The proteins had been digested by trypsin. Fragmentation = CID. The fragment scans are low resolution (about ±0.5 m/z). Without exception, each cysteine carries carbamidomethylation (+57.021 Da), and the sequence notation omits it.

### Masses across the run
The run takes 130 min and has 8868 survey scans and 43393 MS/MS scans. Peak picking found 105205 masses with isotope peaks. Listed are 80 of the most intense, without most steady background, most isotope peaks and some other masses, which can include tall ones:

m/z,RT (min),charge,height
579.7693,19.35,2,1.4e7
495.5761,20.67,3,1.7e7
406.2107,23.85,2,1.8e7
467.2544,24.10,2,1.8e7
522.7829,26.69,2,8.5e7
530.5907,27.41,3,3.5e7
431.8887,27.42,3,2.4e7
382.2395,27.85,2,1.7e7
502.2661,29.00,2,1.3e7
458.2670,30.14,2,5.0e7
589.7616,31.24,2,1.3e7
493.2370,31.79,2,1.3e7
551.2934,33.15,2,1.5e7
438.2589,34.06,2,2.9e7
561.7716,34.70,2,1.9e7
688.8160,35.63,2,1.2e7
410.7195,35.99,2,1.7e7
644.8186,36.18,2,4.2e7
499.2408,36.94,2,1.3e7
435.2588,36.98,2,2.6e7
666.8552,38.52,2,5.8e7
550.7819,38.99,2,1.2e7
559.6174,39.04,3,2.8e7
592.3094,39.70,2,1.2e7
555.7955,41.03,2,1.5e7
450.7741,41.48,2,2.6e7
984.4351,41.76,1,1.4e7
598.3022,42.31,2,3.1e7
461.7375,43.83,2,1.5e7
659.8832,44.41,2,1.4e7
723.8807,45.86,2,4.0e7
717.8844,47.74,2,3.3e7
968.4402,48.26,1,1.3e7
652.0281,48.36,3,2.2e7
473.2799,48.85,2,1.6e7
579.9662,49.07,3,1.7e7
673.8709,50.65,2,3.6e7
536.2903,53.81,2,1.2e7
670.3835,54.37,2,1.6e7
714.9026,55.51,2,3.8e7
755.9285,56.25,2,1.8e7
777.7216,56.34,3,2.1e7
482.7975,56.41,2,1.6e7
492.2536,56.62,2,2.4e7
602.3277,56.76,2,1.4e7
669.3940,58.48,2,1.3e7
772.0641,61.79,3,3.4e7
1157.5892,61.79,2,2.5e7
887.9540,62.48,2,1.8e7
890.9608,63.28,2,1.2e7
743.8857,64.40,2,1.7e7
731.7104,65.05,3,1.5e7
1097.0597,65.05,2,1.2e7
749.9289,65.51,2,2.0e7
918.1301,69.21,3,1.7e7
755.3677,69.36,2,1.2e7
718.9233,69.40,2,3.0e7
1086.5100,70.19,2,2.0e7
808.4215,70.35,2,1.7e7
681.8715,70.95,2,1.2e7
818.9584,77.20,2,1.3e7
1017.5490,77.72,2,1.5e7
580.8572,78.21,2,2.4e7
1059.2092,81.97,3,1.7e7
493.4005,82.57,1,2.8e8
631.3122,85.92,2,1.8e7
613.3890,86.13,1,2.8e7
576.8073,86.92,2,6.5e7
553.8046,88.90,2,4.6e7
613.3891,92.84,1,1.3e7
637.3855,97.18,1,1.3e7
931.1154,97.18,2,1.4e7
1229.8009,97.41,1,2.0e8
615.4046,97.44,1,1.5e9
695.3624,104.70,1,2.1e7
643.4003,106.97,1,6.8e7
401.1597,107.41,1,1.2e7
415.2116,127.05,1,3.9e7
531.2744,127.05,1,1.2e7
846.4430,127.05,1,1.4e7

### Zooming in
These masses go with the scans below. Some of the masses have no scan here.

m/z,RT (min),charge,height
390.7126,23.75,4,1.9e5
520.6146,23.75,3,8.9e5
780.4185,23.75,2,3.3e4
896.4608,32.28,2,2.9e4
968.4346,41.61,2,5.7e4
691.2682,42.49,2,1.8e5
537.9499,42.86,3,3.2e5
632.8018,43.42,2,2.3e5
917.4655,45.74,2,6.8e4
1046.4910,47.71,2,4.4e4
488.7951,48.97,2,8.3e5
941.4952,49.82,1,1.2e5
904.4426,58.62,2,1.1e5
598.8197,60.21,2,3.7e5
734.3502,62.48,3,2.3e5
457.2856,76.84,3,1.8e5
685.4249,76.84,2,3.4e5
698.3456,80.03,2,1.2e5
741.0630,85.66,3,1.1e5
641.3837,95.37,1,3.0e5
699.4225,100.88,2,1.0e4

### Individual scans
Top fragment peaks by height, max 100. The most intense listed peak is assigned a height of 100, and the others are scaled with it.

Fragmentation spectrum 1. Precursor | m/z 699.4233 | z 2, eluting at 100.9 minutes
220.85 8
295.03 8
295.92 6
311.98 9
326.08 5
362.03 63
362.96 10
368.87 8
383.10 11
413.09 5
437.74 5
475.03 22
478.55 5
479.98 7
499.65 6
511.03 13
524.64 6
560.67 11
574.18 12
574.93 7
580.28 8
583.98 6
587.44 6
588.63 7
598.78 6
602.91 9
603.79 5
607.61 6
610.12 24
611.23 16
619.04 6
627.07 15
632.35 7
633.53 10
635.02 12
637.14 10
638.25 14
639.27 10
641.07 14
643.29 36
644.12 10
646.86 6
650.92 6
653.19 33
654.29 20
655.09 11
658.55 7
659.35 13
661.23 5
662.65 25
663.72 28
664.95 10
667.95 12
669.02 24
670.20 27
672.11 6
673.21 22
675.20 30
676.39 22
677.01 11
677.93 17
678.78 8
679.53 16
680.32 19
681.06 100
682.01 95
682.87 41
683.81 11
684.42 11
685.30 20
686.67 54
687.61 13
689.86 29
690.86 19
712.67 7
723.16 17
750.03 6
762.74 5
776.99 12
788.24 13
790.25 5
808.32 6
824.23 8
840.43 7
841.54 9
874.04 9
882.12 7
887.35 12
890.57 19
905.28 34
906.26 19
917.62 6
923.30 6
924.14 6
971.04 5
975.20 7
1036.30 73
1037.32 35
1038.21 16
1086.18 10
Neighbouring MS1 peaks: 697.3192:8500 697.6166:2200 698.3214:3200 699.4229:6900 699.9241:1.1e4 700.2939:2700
Call: (fo)-LGIAQVLTVISQK - 90%
Ion assignments: 311.98 = b3, 362.03 = y3, 362.96 = y3+i, 383.10 = b4, 475.03 = y4, 511.03 = b5, 574.18 = y5, 610.12 = b6, 675.20 = y6, 723.16 = b7, 788.24 = y7, 824.23 = b8, 887.35 = y8, 905.28 = b9-H2O, 906.26 = b9-H2O+i, 923.30 = b9, 1036.30 = b10, 1037.32 = b10+i

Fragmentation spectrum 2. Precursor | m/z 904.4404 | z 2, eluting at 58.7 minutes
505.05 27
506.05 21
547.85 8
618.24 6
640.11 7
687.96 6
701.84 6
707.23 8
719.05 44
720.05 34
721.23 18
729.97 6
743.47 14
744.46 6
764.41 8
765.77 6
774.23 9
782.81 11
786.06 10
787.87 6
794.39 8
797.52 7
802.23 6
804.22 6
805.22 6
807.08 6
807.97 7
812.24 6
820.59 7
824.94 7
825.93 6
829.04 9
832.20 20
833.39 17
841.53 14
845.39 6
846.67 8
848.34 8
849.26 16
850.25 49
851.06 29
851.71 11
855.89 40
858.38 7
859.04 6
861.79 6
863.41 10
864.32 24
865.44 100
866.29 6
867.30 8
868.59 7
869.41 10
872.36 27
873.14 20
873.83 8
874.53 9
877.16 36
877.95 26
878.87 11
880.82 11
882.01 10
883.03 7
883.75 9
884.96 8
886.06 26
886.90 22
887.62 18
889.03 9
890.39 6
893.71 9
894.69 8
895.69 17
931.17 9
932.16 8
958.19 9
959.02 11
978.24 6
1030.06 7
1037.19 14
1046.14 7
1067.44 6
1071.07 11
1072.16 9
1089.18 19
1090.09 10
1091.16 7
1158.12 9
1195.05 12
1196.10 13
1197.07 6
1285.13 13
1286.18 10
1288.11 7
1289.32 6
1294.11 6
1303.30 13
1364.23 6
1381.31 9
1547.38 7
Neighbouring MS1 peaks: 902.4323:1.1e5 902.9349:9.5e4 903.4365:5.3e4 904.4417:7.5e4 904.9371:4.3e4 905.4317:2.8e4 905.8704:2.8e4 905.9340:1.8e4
Call: SIIDM(ox)DADVITIENSR - 90%
Ion assignments: 505.05 = y4, 618.24 = y5, 719.05 = y6, 804.22 = y14²⁺, 832.20 = y7, 877.16 = b8, 931.17 = y8, 958.19 = b9-H2O, 1089.18 = b10, 1090.09 = b10+i, 1303.30 = b12

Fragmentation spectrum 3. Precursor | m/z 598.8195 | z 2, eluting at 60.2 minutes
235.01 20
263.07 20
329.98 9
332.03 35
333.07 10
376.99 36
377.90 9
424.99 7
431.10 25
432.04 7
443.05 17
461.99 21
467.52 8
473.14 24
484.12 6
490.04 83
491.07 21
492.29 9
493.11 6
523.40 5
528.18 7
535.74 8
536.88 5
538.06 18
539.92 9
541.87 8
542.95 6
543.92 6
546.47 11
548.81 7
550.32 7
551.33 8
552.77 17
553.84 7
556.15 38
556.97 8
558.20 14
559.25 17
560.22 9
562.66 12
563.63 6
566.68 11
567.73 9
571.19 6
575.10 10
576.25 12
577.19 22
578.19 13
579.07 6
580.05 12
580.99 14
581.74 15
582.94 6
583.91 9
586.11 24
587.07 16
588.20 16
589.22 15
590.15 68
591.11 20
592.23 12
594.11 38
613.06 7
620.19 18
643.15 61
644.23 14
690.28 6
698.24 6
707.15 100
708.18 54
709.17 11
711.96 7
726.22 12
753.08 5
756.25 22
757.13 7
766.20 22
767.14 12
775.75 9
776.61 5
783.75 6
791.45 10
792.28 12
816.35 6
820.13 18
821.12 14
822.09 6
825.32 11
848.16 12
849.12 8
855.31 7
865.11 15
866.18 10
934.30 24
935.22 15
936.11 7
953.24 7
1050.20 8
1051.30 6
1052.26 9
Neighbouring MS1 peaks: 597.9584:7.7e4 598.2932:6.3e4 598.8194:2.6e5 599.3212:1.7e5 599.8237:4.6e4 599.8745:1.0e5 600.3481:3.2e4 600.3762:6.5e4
Call: DFNLIYVGQK - 99%
Ion assignments: 235.01 = a2, 263.07 = b2, 332.03 = y3, 376.99 = b3, 377.90 = b3+i, 431.10 = y4, 432.04 = y4+i, 461.99 = a4, 473.14 = b4-NH3, 490.04 = b4, 491.07 = b4+i, 586.11 = b5-NH3, 594.11 = y5, 690.28 = y6-NH3, 707.15 = y6, 708.18 = y6+i, 766.20 = b6, 767.14 = b6+i, 934.30 = y8, 935.22 = y8+i

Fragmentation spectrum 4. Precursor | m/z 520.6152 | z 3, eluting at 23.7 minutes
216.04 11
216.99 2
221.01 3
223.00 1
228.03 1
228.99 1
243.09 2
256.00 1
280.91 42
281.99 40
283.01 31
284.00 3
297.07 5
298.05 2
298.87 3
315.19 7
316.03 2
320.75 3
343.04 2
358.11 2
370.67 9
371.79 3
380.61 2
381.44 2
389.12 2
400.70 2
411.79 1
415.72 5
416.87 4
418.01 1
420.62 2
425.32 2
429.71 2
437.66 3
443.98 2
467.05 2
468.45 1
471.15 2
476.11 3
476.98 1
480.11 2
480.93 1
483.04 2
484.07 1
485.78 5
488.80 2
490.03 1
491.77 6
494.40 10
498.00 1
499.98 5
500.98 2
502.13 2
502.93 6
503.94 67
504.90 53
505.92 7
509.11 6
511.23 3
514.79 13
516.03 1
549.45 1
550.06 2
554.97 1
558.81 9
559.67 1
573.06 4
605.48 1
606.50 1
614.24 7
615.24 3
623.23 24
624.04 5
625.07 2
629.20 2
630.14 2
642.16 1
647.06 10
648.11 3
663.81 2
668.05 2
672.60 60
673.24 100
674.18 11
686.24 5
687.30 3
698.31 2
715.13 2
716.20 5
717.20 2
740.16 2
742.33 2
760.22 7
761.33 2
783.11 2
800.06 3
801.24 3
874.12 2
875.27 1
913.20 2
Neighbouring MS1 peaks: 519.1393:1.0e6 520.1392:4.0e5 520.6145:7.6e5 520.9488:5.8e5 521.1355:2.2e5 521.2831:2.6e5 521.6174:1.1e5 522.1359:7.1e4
Call: SKVEELNLEENKK - 99%
Ion assignments: 216.04 = b2, 297.07 = b3-H2O, 315.19 = b3, 380.61 = y6²⁺, 400.70 = b7²⁺, 437.66 = y7²⁺, 494.40 = y8²⁺, 514.79 = p-H2O³⁺, 558.81 = y9²⁺, 573.06 = b5, 623.23 = y10²⁺, 647.06 = y5, 648.11 = y5+i, 673.24 = y11²⁺, 686.24 = b6, 687.30 = b6+i, 760.22 = y6, 761.33 = y6+i

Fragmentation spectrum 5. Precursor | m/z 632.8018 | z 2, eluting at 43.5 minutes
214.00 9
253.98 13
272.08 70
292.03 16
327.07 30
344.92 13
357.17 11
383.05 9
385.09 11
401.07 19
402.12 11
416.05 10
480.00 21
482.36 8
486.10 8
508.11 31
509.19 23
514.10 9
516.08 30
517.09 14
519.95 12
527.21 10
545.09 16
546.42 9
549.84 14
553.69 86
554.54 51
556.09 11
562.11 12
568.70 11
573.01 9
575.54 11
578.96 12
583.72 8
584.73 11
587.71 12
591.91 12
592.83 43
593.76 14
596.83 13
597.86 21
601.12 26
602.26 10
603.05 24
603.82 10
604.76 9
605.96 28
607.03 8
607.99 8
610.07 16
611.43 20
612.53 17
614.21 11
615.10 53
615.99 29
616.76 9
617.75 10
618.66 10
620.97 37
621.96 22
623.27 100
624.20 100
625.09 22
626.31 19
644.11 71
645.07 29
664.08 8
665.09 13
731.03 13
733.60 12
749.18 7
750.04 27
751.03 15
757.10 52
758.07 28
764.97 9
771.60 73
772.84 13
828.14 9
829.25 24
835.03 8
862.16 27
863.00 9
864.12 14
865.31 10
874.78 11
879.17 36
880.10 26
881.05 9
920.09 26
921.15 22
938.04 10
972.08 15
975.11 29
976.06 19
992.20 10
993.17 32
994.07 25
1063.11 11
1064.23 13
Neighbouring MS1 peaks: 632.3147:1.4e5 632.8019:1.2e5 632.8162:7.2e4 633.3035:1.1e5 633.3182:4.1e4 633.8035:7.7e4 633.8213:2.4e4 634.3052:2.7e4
Call: ASWYIQDEPR - 99%
Ion assignments: 253.98 = y2-H2O, 272.08 = y2, 327.07 = b3-H2O, 344.92 = b3, 401.07 = y3, 480.00 = a4, 508.11 = b4, 516.08 = y4, 553.69 = y8²⁺, 603.05 = b5-H2O, 620.97 = b5, 644.11 = y5, 645.07 = y5+i, 749.18 = b6, 757.10 = y6, 758.07 = y6+i, 864.12 = b7, 865.31 = b7+i, 920.09 = y7, 993.17 = b8, 994.07 = b8+i

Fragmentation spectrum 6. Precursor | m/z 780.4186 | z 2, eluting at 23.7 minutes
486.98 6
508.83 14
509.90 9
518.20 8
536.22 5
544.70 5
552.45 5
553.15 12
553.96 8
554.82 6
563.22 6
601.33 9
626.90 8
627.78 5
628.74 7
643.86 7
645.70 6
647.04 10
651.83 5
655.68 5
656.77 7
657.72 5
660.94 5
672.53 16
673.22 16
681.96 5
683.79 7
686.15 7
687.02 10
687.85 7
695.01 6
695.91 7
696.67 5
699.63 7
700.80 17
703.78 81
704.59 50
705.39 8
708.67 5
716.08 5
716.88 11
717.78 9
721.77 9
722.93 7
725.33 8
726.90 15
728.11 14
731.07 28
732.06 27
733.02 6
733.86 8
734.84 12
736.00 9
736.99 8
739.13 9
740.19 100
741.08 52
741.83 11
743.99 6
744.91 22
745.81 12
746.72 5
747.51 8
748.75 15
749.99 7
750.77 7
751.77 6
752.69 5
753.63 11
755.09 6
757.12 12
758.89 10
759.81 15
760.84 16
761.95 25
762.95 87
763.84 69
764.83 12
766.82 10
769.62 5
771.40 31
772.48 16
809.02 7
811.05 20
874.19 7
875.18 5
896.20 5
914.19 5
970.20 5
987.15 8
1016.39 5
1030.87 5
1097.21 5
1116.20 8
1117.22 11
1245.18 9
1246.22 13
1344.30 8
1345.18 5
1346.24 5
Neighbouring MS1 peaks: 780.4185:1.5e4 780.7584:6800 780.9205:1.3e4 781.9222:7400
Call: SKVEELNLEENKK - 90%
Ion assignments: 518.20 = y4, 771.40 = p-H2O²⁺

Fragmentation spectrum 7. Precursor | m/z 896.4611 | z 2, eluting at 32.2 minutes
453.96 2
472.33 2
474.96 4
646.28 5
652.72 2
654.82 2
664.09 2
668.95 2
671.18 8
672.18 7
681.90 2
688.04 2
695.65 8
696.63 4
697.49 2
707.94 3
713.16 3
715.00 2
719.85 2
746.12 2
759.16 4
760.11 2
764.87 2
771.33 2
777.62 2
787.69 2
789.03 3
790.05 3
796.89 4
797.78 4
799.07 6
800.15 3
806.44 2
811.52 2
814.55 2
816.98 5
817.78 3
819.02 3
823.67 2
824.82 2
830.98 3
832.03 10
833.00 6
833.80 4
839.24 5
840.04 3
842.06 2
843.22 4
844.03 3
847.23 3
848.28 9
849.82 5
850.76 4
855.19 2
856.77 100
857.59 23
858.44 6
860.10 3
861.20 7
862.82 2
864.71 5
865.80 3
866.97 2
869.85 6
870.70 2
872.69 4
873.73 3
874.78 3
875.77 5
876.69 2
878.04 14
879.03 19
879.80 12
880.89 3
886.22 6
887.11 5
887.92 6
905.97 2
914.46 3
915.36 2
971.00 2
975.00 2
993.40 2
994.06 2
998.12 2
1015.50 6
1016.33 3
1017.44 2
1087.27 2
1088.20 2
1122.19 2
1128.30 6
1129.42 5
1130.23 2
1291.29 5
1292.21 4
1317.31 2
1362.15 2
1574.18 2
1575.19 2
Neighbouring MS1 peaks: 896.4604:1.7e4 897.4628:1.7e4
Call: GAATEAYLESKPVQEAK - 99%
Ion assignments: 474.96 = y4, 671.18 = y6, 759.16 = b8-H2O, 760.11 = b8-H2O+i, 799.07 = y7, 800.15 = y7+i, 832.03 = y15²⁺, 878.04 = a9, 886.22 = y8, 1128.30 = y10, 1129.42 = y10+i, 1291.29 = y11, 1292.21 = y11+i

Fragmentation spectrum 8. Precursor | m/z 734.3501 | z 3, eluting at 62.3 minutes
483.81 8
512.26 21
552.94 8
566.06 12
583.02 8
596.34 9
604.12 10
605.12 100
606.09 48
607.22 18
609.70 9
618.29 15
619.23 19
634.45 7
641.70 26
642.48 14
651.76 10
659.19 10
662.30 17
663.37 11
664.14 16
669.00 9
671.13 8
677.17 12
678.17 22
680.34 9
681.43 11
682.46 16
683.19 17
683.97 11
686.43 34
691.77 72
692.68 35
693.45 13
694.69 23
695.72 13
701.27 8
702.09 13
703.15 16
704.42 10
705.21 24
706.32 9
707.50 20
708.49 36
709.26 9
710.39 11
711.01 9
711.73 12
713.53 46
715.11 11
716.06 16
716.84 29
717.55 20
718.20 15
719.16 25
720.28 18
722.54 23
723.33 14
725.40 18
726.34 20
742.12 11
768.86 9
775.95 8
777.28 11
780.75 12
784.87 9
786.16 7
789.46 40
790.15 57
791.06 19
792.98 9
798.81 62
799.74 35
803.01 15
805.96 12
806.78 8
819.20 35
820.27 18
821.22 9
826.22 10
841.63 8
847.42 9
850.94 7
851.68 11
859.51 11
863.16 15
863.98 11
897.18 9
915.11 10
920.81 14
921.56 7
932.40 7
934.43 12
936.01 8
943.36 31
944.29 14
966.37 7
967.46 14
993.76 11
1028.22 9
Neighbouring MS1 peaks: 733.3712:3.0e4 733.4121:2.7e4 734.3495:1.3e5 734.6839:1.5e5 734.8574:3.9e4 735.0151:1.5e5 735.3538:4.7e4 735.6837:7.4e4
Call: DTVGQYESHM(ox)AFTLPGLYR - 99%
Ion assignments: 583.02 = b10²⁺, 605.12 = y5, 606.09 = y5+i, 618.29 = b11²⁺, 664.14 = b6, 691.77 = b12²⁺, 798.81 = b14²⁺, 819.20 = y7, 820.27 = y7+i, 847.42 = b15²⁺, 850.94 = y14²⁺, 915.11 = y15²⁺, 932.40 = b17²⁺, 943.36 = y16²⁺, 966.37 = y8

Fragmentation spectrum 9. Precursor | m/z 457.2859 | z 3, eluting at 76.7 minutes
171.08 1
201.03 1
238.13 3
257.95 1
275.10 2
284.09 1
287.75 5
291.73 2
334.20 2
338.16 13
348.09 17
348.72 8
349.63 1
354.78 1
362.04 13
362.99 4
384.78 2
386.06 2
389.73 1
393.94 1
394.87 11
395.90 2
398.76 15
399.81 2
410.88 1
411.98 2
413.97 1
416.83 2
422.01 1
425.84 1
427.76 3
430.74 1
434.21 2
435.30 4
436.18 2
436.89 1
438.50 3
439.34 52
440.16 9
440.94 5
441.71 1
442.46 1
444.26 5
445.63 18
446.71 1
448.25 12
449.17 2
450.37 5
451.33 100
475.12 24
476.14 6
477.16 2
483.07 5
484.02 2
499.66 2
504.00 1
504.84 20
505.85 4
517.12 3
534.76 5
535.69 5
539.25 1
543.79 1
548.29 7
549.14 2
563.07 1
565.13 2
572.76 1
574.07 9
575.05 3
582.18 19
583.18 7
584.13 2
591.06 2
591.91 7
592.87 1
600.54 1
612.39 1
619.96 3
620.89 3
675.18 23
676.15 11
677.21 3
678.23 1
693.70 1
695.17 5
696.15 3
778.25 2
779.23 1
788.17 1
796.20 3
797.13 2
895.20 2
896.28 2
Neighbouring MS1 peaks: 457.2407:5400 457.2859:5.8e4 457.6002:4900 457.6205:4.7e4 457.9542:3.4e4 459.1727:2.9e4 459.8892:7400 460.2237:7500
Compared with scan 1, this peptide measures about 28.00 Da lighter. The peaks in common include that scan's y3, y4, y5 and y6. Shifted by that mass: scan 1's b5 to 483.07, b6 to 582.18, b7 to 695.17.
Call: LGIAQVLTVISQK - 99%
Ion assignments: 338.16 = y6²⁺, 348.09 = b7²⁺, 362.04 = y3, 362.99 = y3+i, 394.87 = y7²⁺, 398.76 = b8²⁺, 439.34 = b9-H2O²⁺, 444.26 = y8²⁺, 448.25 = b9²⁺, 451.33 = p-H2O³⁺, 475.12 = y4, 476.14 = y4+i, 483.07 = b5, 504.84 = b10²⁺, 548.29 = b11²⁺, 574.07 = y5, 575.05 = y5+i, 582.18 = b6, 583.18 = b6+i, 675.18 = y6, 676.15 = y6+i, 695.17 = b7

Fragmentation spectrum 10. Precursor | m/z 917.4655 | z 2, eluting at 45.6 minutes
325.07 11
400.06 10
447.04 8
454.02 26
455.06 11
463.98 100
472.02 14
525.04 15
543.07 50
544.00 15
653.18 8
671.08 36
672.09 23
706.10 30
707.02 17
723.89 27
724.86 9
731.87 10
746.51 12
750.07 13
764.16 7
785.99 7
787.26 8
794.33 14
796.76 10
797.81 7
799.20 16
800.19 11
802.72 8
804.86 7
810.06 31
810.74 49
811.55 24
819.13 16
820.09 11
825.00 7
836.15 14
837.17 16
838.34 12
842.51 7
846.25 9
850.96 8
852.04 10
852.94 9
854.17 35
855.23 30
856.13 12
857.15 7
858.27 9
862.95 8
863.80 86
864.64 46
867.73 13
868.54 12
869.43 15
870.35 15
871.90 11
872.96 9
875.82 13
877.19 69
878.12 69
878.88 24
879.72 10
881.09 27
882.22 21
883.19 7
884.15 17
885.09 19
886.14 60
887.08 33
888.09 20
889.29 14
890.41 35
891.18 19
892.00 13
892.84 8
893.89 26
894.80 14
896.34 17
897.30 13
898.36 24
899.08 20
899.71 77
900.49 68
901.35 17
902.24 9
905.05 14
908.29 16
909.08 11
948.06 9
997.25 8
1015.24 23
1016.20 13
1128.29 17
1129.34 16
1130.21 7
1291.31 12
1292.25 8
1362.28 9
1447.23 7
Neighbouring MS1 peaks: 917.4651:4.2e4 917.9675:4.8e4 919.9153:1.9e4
Compared with scan 7, this peptide measures about 42.01 Da heavier. Shared peaks include that scan's y6, y7, y8, y10 and y11.
Call: (ac)-GAATEAYLESKPVQEAK - 99%
Ion assignments: 454.02 = b5-H2O, 455.06 = b5-H2O+i, 472.02 = b5, 525.04 = b6-H2O, 543.07 = b6, 544.00 = b6+i, 653.18 = y6-H2O, 671.08 = y6, 706.10 = b7, 707.02 = b7+i, 796.76 = y14²⁺, 799.20 = y7, 819.13 = b8, 867.73 = y16²⁺, 886.14 = y8, 887.08 = y8+i, 908.29 = p-H2O²⁺, 948.06 = b9, 997.25 = y9-H2O, 1015.24 = y9, 1016.20 = y9+i, 1128.29 = y10, 1291.31 = y11, 1292.25 = y11+i

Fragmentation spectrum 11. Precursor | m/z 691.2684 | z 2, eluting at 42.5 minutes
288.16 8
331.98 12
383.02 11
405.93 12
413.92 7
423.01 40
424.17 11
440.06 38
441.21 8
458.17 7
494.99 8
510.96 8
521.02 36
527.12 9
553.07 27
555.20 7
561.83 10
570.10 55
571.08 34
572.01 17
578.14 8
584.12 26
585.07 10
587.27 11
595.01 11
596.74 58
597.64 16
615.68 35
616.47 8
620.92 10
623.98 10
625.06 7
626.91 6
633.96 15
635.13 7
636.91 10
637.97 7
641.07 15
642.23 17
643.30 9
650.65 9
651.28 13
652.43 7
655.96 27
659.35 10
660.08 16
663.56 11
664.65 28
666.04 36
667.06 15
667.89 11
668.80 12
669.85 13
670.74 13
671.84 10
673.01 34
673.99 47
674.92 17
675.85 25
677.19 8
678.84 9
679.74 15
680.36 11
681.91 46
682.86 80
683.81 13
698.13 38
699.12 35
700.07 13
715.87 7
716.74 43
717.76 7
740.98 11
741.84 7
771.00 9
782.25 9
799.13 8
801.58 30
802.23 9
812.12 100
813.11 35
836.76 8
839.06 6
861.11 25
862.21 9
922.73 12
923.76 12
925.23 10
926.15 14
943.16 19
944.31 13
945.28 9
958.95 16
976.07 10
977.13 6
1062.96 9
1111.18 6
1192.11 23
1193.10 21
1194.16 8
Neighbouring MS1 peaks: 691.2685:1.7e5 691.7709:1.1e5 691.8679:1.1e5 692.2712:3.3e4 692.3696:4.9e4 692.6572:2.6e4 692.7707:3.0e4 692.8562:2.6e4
Call: (ac)-M(ox)ESDYGAFM(ox)EK - 99%
Ion assignments: 405.93 = b3, 423.01 = y3, 424.17 = y3+i, 521.02 = b4, 553.07 = y4-NH3, 570.10 = y4, 596.74 = y10²⁺, 641.07 = y5, 666.04 = b5-H2O, 667.06 = b5-H2O+i, 681.91 = p-H2O²⁺, 698.13 = y6, 812.12 = b7, 813.11 = b7+i, 861.11 = y7, 862.21 = y7+i

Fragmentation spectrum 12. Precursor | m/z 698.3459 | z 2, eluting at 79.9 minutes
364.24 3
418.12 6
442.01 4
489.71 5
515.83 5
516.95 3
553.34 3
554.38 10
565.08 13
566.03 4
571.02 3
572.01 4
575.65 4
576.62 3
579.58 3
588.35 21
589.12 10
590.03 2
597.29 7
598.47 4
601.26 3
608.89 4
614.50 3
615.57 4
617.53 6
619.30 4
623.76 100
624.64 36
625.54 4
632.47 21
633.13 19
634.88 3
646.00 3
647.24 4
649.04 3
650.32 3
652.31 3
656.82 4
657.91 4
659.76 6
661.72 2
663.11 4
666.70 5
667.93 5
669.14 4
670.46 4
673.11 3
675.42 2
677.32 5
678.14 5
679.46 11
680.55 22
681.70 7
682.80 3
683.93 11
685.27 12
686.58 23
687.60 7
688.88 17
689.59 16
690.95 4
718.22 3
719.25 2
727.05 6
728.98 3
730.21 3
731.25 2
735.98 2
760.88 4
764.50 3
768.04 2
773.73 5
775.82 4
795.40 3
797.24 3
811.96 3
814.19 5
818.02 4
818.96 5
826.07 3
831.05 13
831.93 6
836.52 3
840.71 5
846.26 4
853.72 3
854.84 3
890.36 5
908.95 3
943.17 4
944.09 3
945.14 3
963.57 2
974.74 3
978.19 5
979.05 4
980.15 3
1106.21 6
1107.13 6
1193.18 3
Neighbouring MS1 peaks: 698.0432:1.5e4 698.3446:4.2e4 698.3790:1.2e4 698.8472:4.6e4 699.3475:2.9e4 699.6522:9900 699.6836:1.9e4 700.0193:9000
Call: QELAEM(ox)IFQSAL - 90%
Ion assignments: 418.12 = y4, 442.01 = b4, 565.08 = y5, 566.03 = y5+i, 571.02 = b5, 688.88 = p-H2O²⁺, 718.22 = b6, 814.19 = b7-NH3, 831.05 = b7, 831.93 = b7+i

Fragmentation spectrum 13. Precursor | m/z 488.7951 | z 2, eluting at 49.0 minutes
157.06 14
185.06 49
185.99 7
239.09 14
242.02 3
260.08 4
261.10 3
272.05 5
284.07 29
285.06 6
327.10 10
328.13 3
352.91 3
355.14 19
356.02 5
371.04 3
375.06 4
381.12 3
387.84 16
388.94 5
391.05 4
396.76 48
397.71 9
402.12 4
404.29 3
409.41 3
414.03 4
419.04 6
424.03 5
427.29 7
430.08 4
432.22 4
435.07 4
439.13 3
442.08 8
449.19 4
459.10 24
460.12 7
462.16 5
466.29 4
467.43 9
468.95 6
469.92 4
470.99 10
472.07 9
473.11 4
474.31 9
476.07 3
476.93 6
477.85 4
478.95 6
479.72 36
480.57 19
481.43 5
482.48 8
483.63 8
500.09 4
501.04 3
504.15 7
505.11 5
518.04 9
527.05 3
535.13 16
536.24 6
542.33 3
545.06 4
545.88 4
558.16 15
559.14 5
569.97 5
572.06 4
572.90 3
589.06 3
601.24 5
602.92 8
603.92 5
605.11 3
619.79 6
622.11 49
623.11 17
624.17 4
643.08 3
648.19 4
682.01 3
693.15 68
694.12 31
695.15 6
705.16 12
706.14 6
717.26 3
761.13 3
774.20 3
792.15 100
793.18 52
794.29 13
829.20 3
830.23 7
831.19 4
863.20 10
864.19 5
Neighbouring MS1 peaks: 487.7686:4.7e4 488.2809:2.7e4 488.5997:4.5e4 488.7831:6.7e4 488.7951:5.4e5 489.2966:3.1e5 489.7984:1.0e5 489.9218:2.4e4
Call: IAVASFQLK - 99%
Ion assignments: 157.06 = a2, 185.06 = b2, 260.08 = y2, 284.07 = b3, 355.14 = b4, 356.02 = b4+i, 387.84 = y3, 388.94 = y3+i, 396.76 = y7²⁺, 424.03 = b5-H2O, 442.08 = b5, 479.72 = p-H2O²⁺, 518.04 = y4-NH3, 535.13 = y4, 536.24 = y4+i, 589.06 = b6, 622.11 = y5, 623.11 = y5+i, 693.15 = y6, 694.12 = y6+i, 717.26 = b7, 774.20 = y7-H2O, 792.15 = y7, 793.18 = y7+i, 830.23 = b8, 831.19 = b8+i, 863.20 = y8, 864.19 = y8+i

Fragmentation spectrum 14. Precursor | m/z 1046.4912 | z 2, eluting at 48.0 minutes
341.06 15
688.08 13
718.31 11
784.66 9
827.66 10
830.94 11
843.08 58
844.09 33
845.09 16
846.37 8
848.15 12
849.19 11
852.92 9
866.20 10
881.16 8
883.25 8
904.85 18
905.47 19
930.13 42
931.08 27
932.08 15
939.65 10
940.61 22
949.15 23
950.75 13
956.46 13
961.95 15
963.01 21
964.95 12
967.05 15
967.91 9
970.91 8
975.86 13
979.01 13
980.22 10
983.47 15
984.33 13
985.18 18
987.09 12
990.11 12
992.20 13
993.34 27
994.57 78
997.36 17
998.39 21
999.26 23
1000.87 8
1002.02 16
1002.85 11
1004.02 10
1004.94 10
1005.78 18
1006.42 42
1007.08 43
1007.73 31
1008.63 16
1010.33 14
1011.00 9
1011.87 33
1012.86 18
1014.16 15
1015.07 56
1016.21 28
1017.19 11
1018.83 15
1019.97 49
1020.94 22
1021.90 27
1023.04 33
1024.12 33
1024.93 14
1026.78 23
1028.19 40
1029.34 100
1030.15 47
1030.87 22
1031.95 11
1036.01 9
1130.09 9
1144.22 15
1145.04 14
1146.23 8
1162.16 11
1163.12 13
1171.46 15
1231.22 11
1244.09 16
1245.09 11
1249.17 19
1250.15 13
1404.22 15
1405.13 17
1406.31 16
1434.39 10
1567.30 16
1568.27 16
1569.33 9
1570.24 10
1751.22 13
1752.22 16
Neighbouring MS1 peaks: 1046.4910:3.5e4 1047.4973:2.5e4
Call: SPVLQYCGGSLSPEM(ox)EPPK - 99%
Ion assignments: 341.06 = y3, 843.08 = y7, 844.09 = y7+i, 905.47 = b8, 930.13 = y8, 931.08 = y8+i

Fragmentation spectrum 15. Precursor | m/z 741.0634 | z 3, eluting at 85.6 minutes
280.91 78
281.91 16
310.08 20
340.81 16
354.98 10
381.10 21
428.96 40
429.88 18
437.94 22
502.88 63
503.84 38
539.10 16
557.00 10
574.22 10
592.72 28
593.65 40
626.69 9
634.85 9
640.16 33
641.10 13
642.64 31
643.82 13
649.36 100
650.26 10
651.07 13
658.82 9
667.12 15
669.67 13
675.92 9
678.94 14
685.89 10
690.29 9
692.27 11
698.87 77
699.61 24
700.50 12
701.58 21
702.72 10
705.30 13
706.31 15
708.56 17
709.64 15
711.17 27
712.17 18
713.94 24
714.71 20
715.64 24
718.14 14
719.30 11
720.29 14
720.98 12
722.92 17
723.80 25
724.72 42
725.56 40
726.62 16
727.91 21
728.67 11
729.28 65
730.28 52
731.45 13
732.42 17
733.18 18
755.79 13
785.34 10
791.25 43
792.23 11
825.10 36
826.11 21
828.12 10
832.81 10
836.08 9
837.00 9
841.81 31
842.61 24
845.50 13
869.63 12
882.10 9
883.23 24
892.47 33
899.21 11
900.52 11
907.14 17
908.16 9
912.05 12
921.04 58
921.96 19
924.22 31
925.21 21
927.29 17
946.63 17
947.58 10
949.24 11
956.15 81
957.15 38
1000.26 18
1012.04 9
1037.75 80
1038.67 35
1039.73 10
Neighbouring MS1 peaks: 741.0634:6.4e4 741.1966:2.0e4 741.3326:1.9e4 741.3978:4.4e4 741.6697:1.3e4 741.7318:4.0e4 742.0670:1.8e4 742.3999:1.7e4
Call: IRTEEELIEAIVNATTGAYK - 99%
Ion assignments: 310.08 = y2, 381.10 = y3, 437.94 = y4, 539.10 = y5, 592.72 = b10²⁺, 640.16 = y6, 641.10 = y6+i, 649.36 = b11²⁺, 675.92 = y13²⁺, 698.87 = b12²⁺, 711.17 = y7, 732.42 = y14²⁺, 755.79 = b13²⁺, 791.25 = b14²⁺, 825.10 = y8, 826.11 = y8+i, 841.81 = b15²⁺, 892.47 = b16²⁺, 921.04 = b17²⁺, 924.22 = y9, 925.21 = y9+i, 956.15 = b18²⁺, 1037.75 = b19²⁺

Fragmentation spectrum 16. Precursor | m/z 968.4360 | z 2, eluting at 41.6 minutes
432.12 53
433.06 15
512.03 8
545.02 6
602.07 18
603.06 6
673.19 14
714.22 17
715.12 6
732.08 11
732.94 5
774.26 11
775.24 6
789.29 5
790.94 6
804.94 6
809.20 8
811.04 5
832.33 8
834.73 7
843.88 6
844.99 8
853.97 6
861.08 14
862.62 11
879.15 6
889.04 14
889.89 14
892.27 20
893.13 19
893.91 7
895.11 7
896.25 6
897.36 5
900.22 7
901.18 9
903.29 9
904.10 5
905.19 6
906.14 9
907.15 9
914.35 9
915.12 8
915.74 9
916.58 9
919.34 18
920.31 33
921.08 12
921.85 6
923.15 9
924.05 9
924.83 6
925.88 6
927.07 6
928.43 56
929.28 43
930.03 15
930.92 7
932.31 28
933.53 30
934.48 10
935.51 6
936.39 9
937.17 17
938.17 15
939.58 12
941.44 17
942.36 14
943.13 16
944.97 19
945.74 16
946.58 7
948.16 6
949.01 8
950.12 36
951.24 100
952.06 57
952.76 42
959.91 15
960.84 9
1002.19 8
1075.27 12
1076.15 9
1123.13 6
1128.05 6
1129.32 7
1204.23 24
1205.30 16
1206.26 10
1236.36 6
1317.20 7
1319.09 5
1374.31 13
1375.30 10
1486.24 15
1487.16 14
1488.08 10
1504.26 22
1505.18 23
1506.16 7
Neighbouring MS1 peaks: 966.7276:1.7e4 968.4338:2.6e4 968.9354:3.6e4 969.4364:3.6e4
Call: GTNECGIEDDATAGLPSTK - 99%
Ion assignments: 432.12 = y4, 433.06 = y4+i, 602.07 = y6, 603.06 = y6+i, 673.19 = y7, 732.08 = b7, 732.94 = b7+i, 774.26 = y8, 775.24 = y8+i, 832.33 = y16²⁺, 861.08 = b8, 948.16 = a9, 1075.27 = y11, 1076.15 = y11+i, 1204.23 = y12, 1205.30 = y12+i, 1317.20 = b13-NH3, 1374.31 = y14 or b14-NH3, 1486.24 = b15-H2O, 1487.16 = b15-H2O+i, 1504.26 = b15, 1505.18 = b15+i

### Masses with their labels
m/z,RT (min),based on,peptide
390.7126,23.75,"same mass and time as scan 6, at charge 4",SKVEELNLEENKK
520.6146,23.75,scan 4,SKVEELNLEENKK
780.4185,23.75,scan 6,SKVEELNLEENKK
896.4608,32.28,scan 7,GAATEAYLESKPVQEAK
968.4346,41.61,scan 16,GTNECGIEDDATAGLPSTK
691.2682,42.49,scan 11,(ac)-M(ox)ESDYGAFM(ox)EK
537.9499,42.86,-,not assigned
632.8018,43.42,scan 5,ASWYIQDEPR
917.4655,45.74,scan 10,(ac)-GAATEAYLESKPVQEAK
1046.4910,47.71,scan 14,SPVLQYCGGSLSPEM(ox)EPPK
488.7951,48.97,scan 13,IAVASFQLK
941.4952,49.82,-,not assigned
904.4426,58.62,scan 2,SIIDM(ox)DADVITIENSR
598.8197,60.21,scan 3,DFNLIYVGQK
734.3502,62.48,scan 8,DTVGQYESHM(ox)AFTLPGLYR
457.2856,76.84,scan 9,LGIAQVLTVISQK
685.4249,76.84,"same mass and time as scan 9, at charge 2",LGIAQVLTVISQK
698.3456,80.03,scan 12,QELAEM(ox)IFQSAL
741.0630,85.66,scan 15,IRTEEELIEAIVNATTGAYK
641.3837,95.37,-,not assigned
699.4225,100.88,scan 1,(fo)-LGIAQVLTVISQK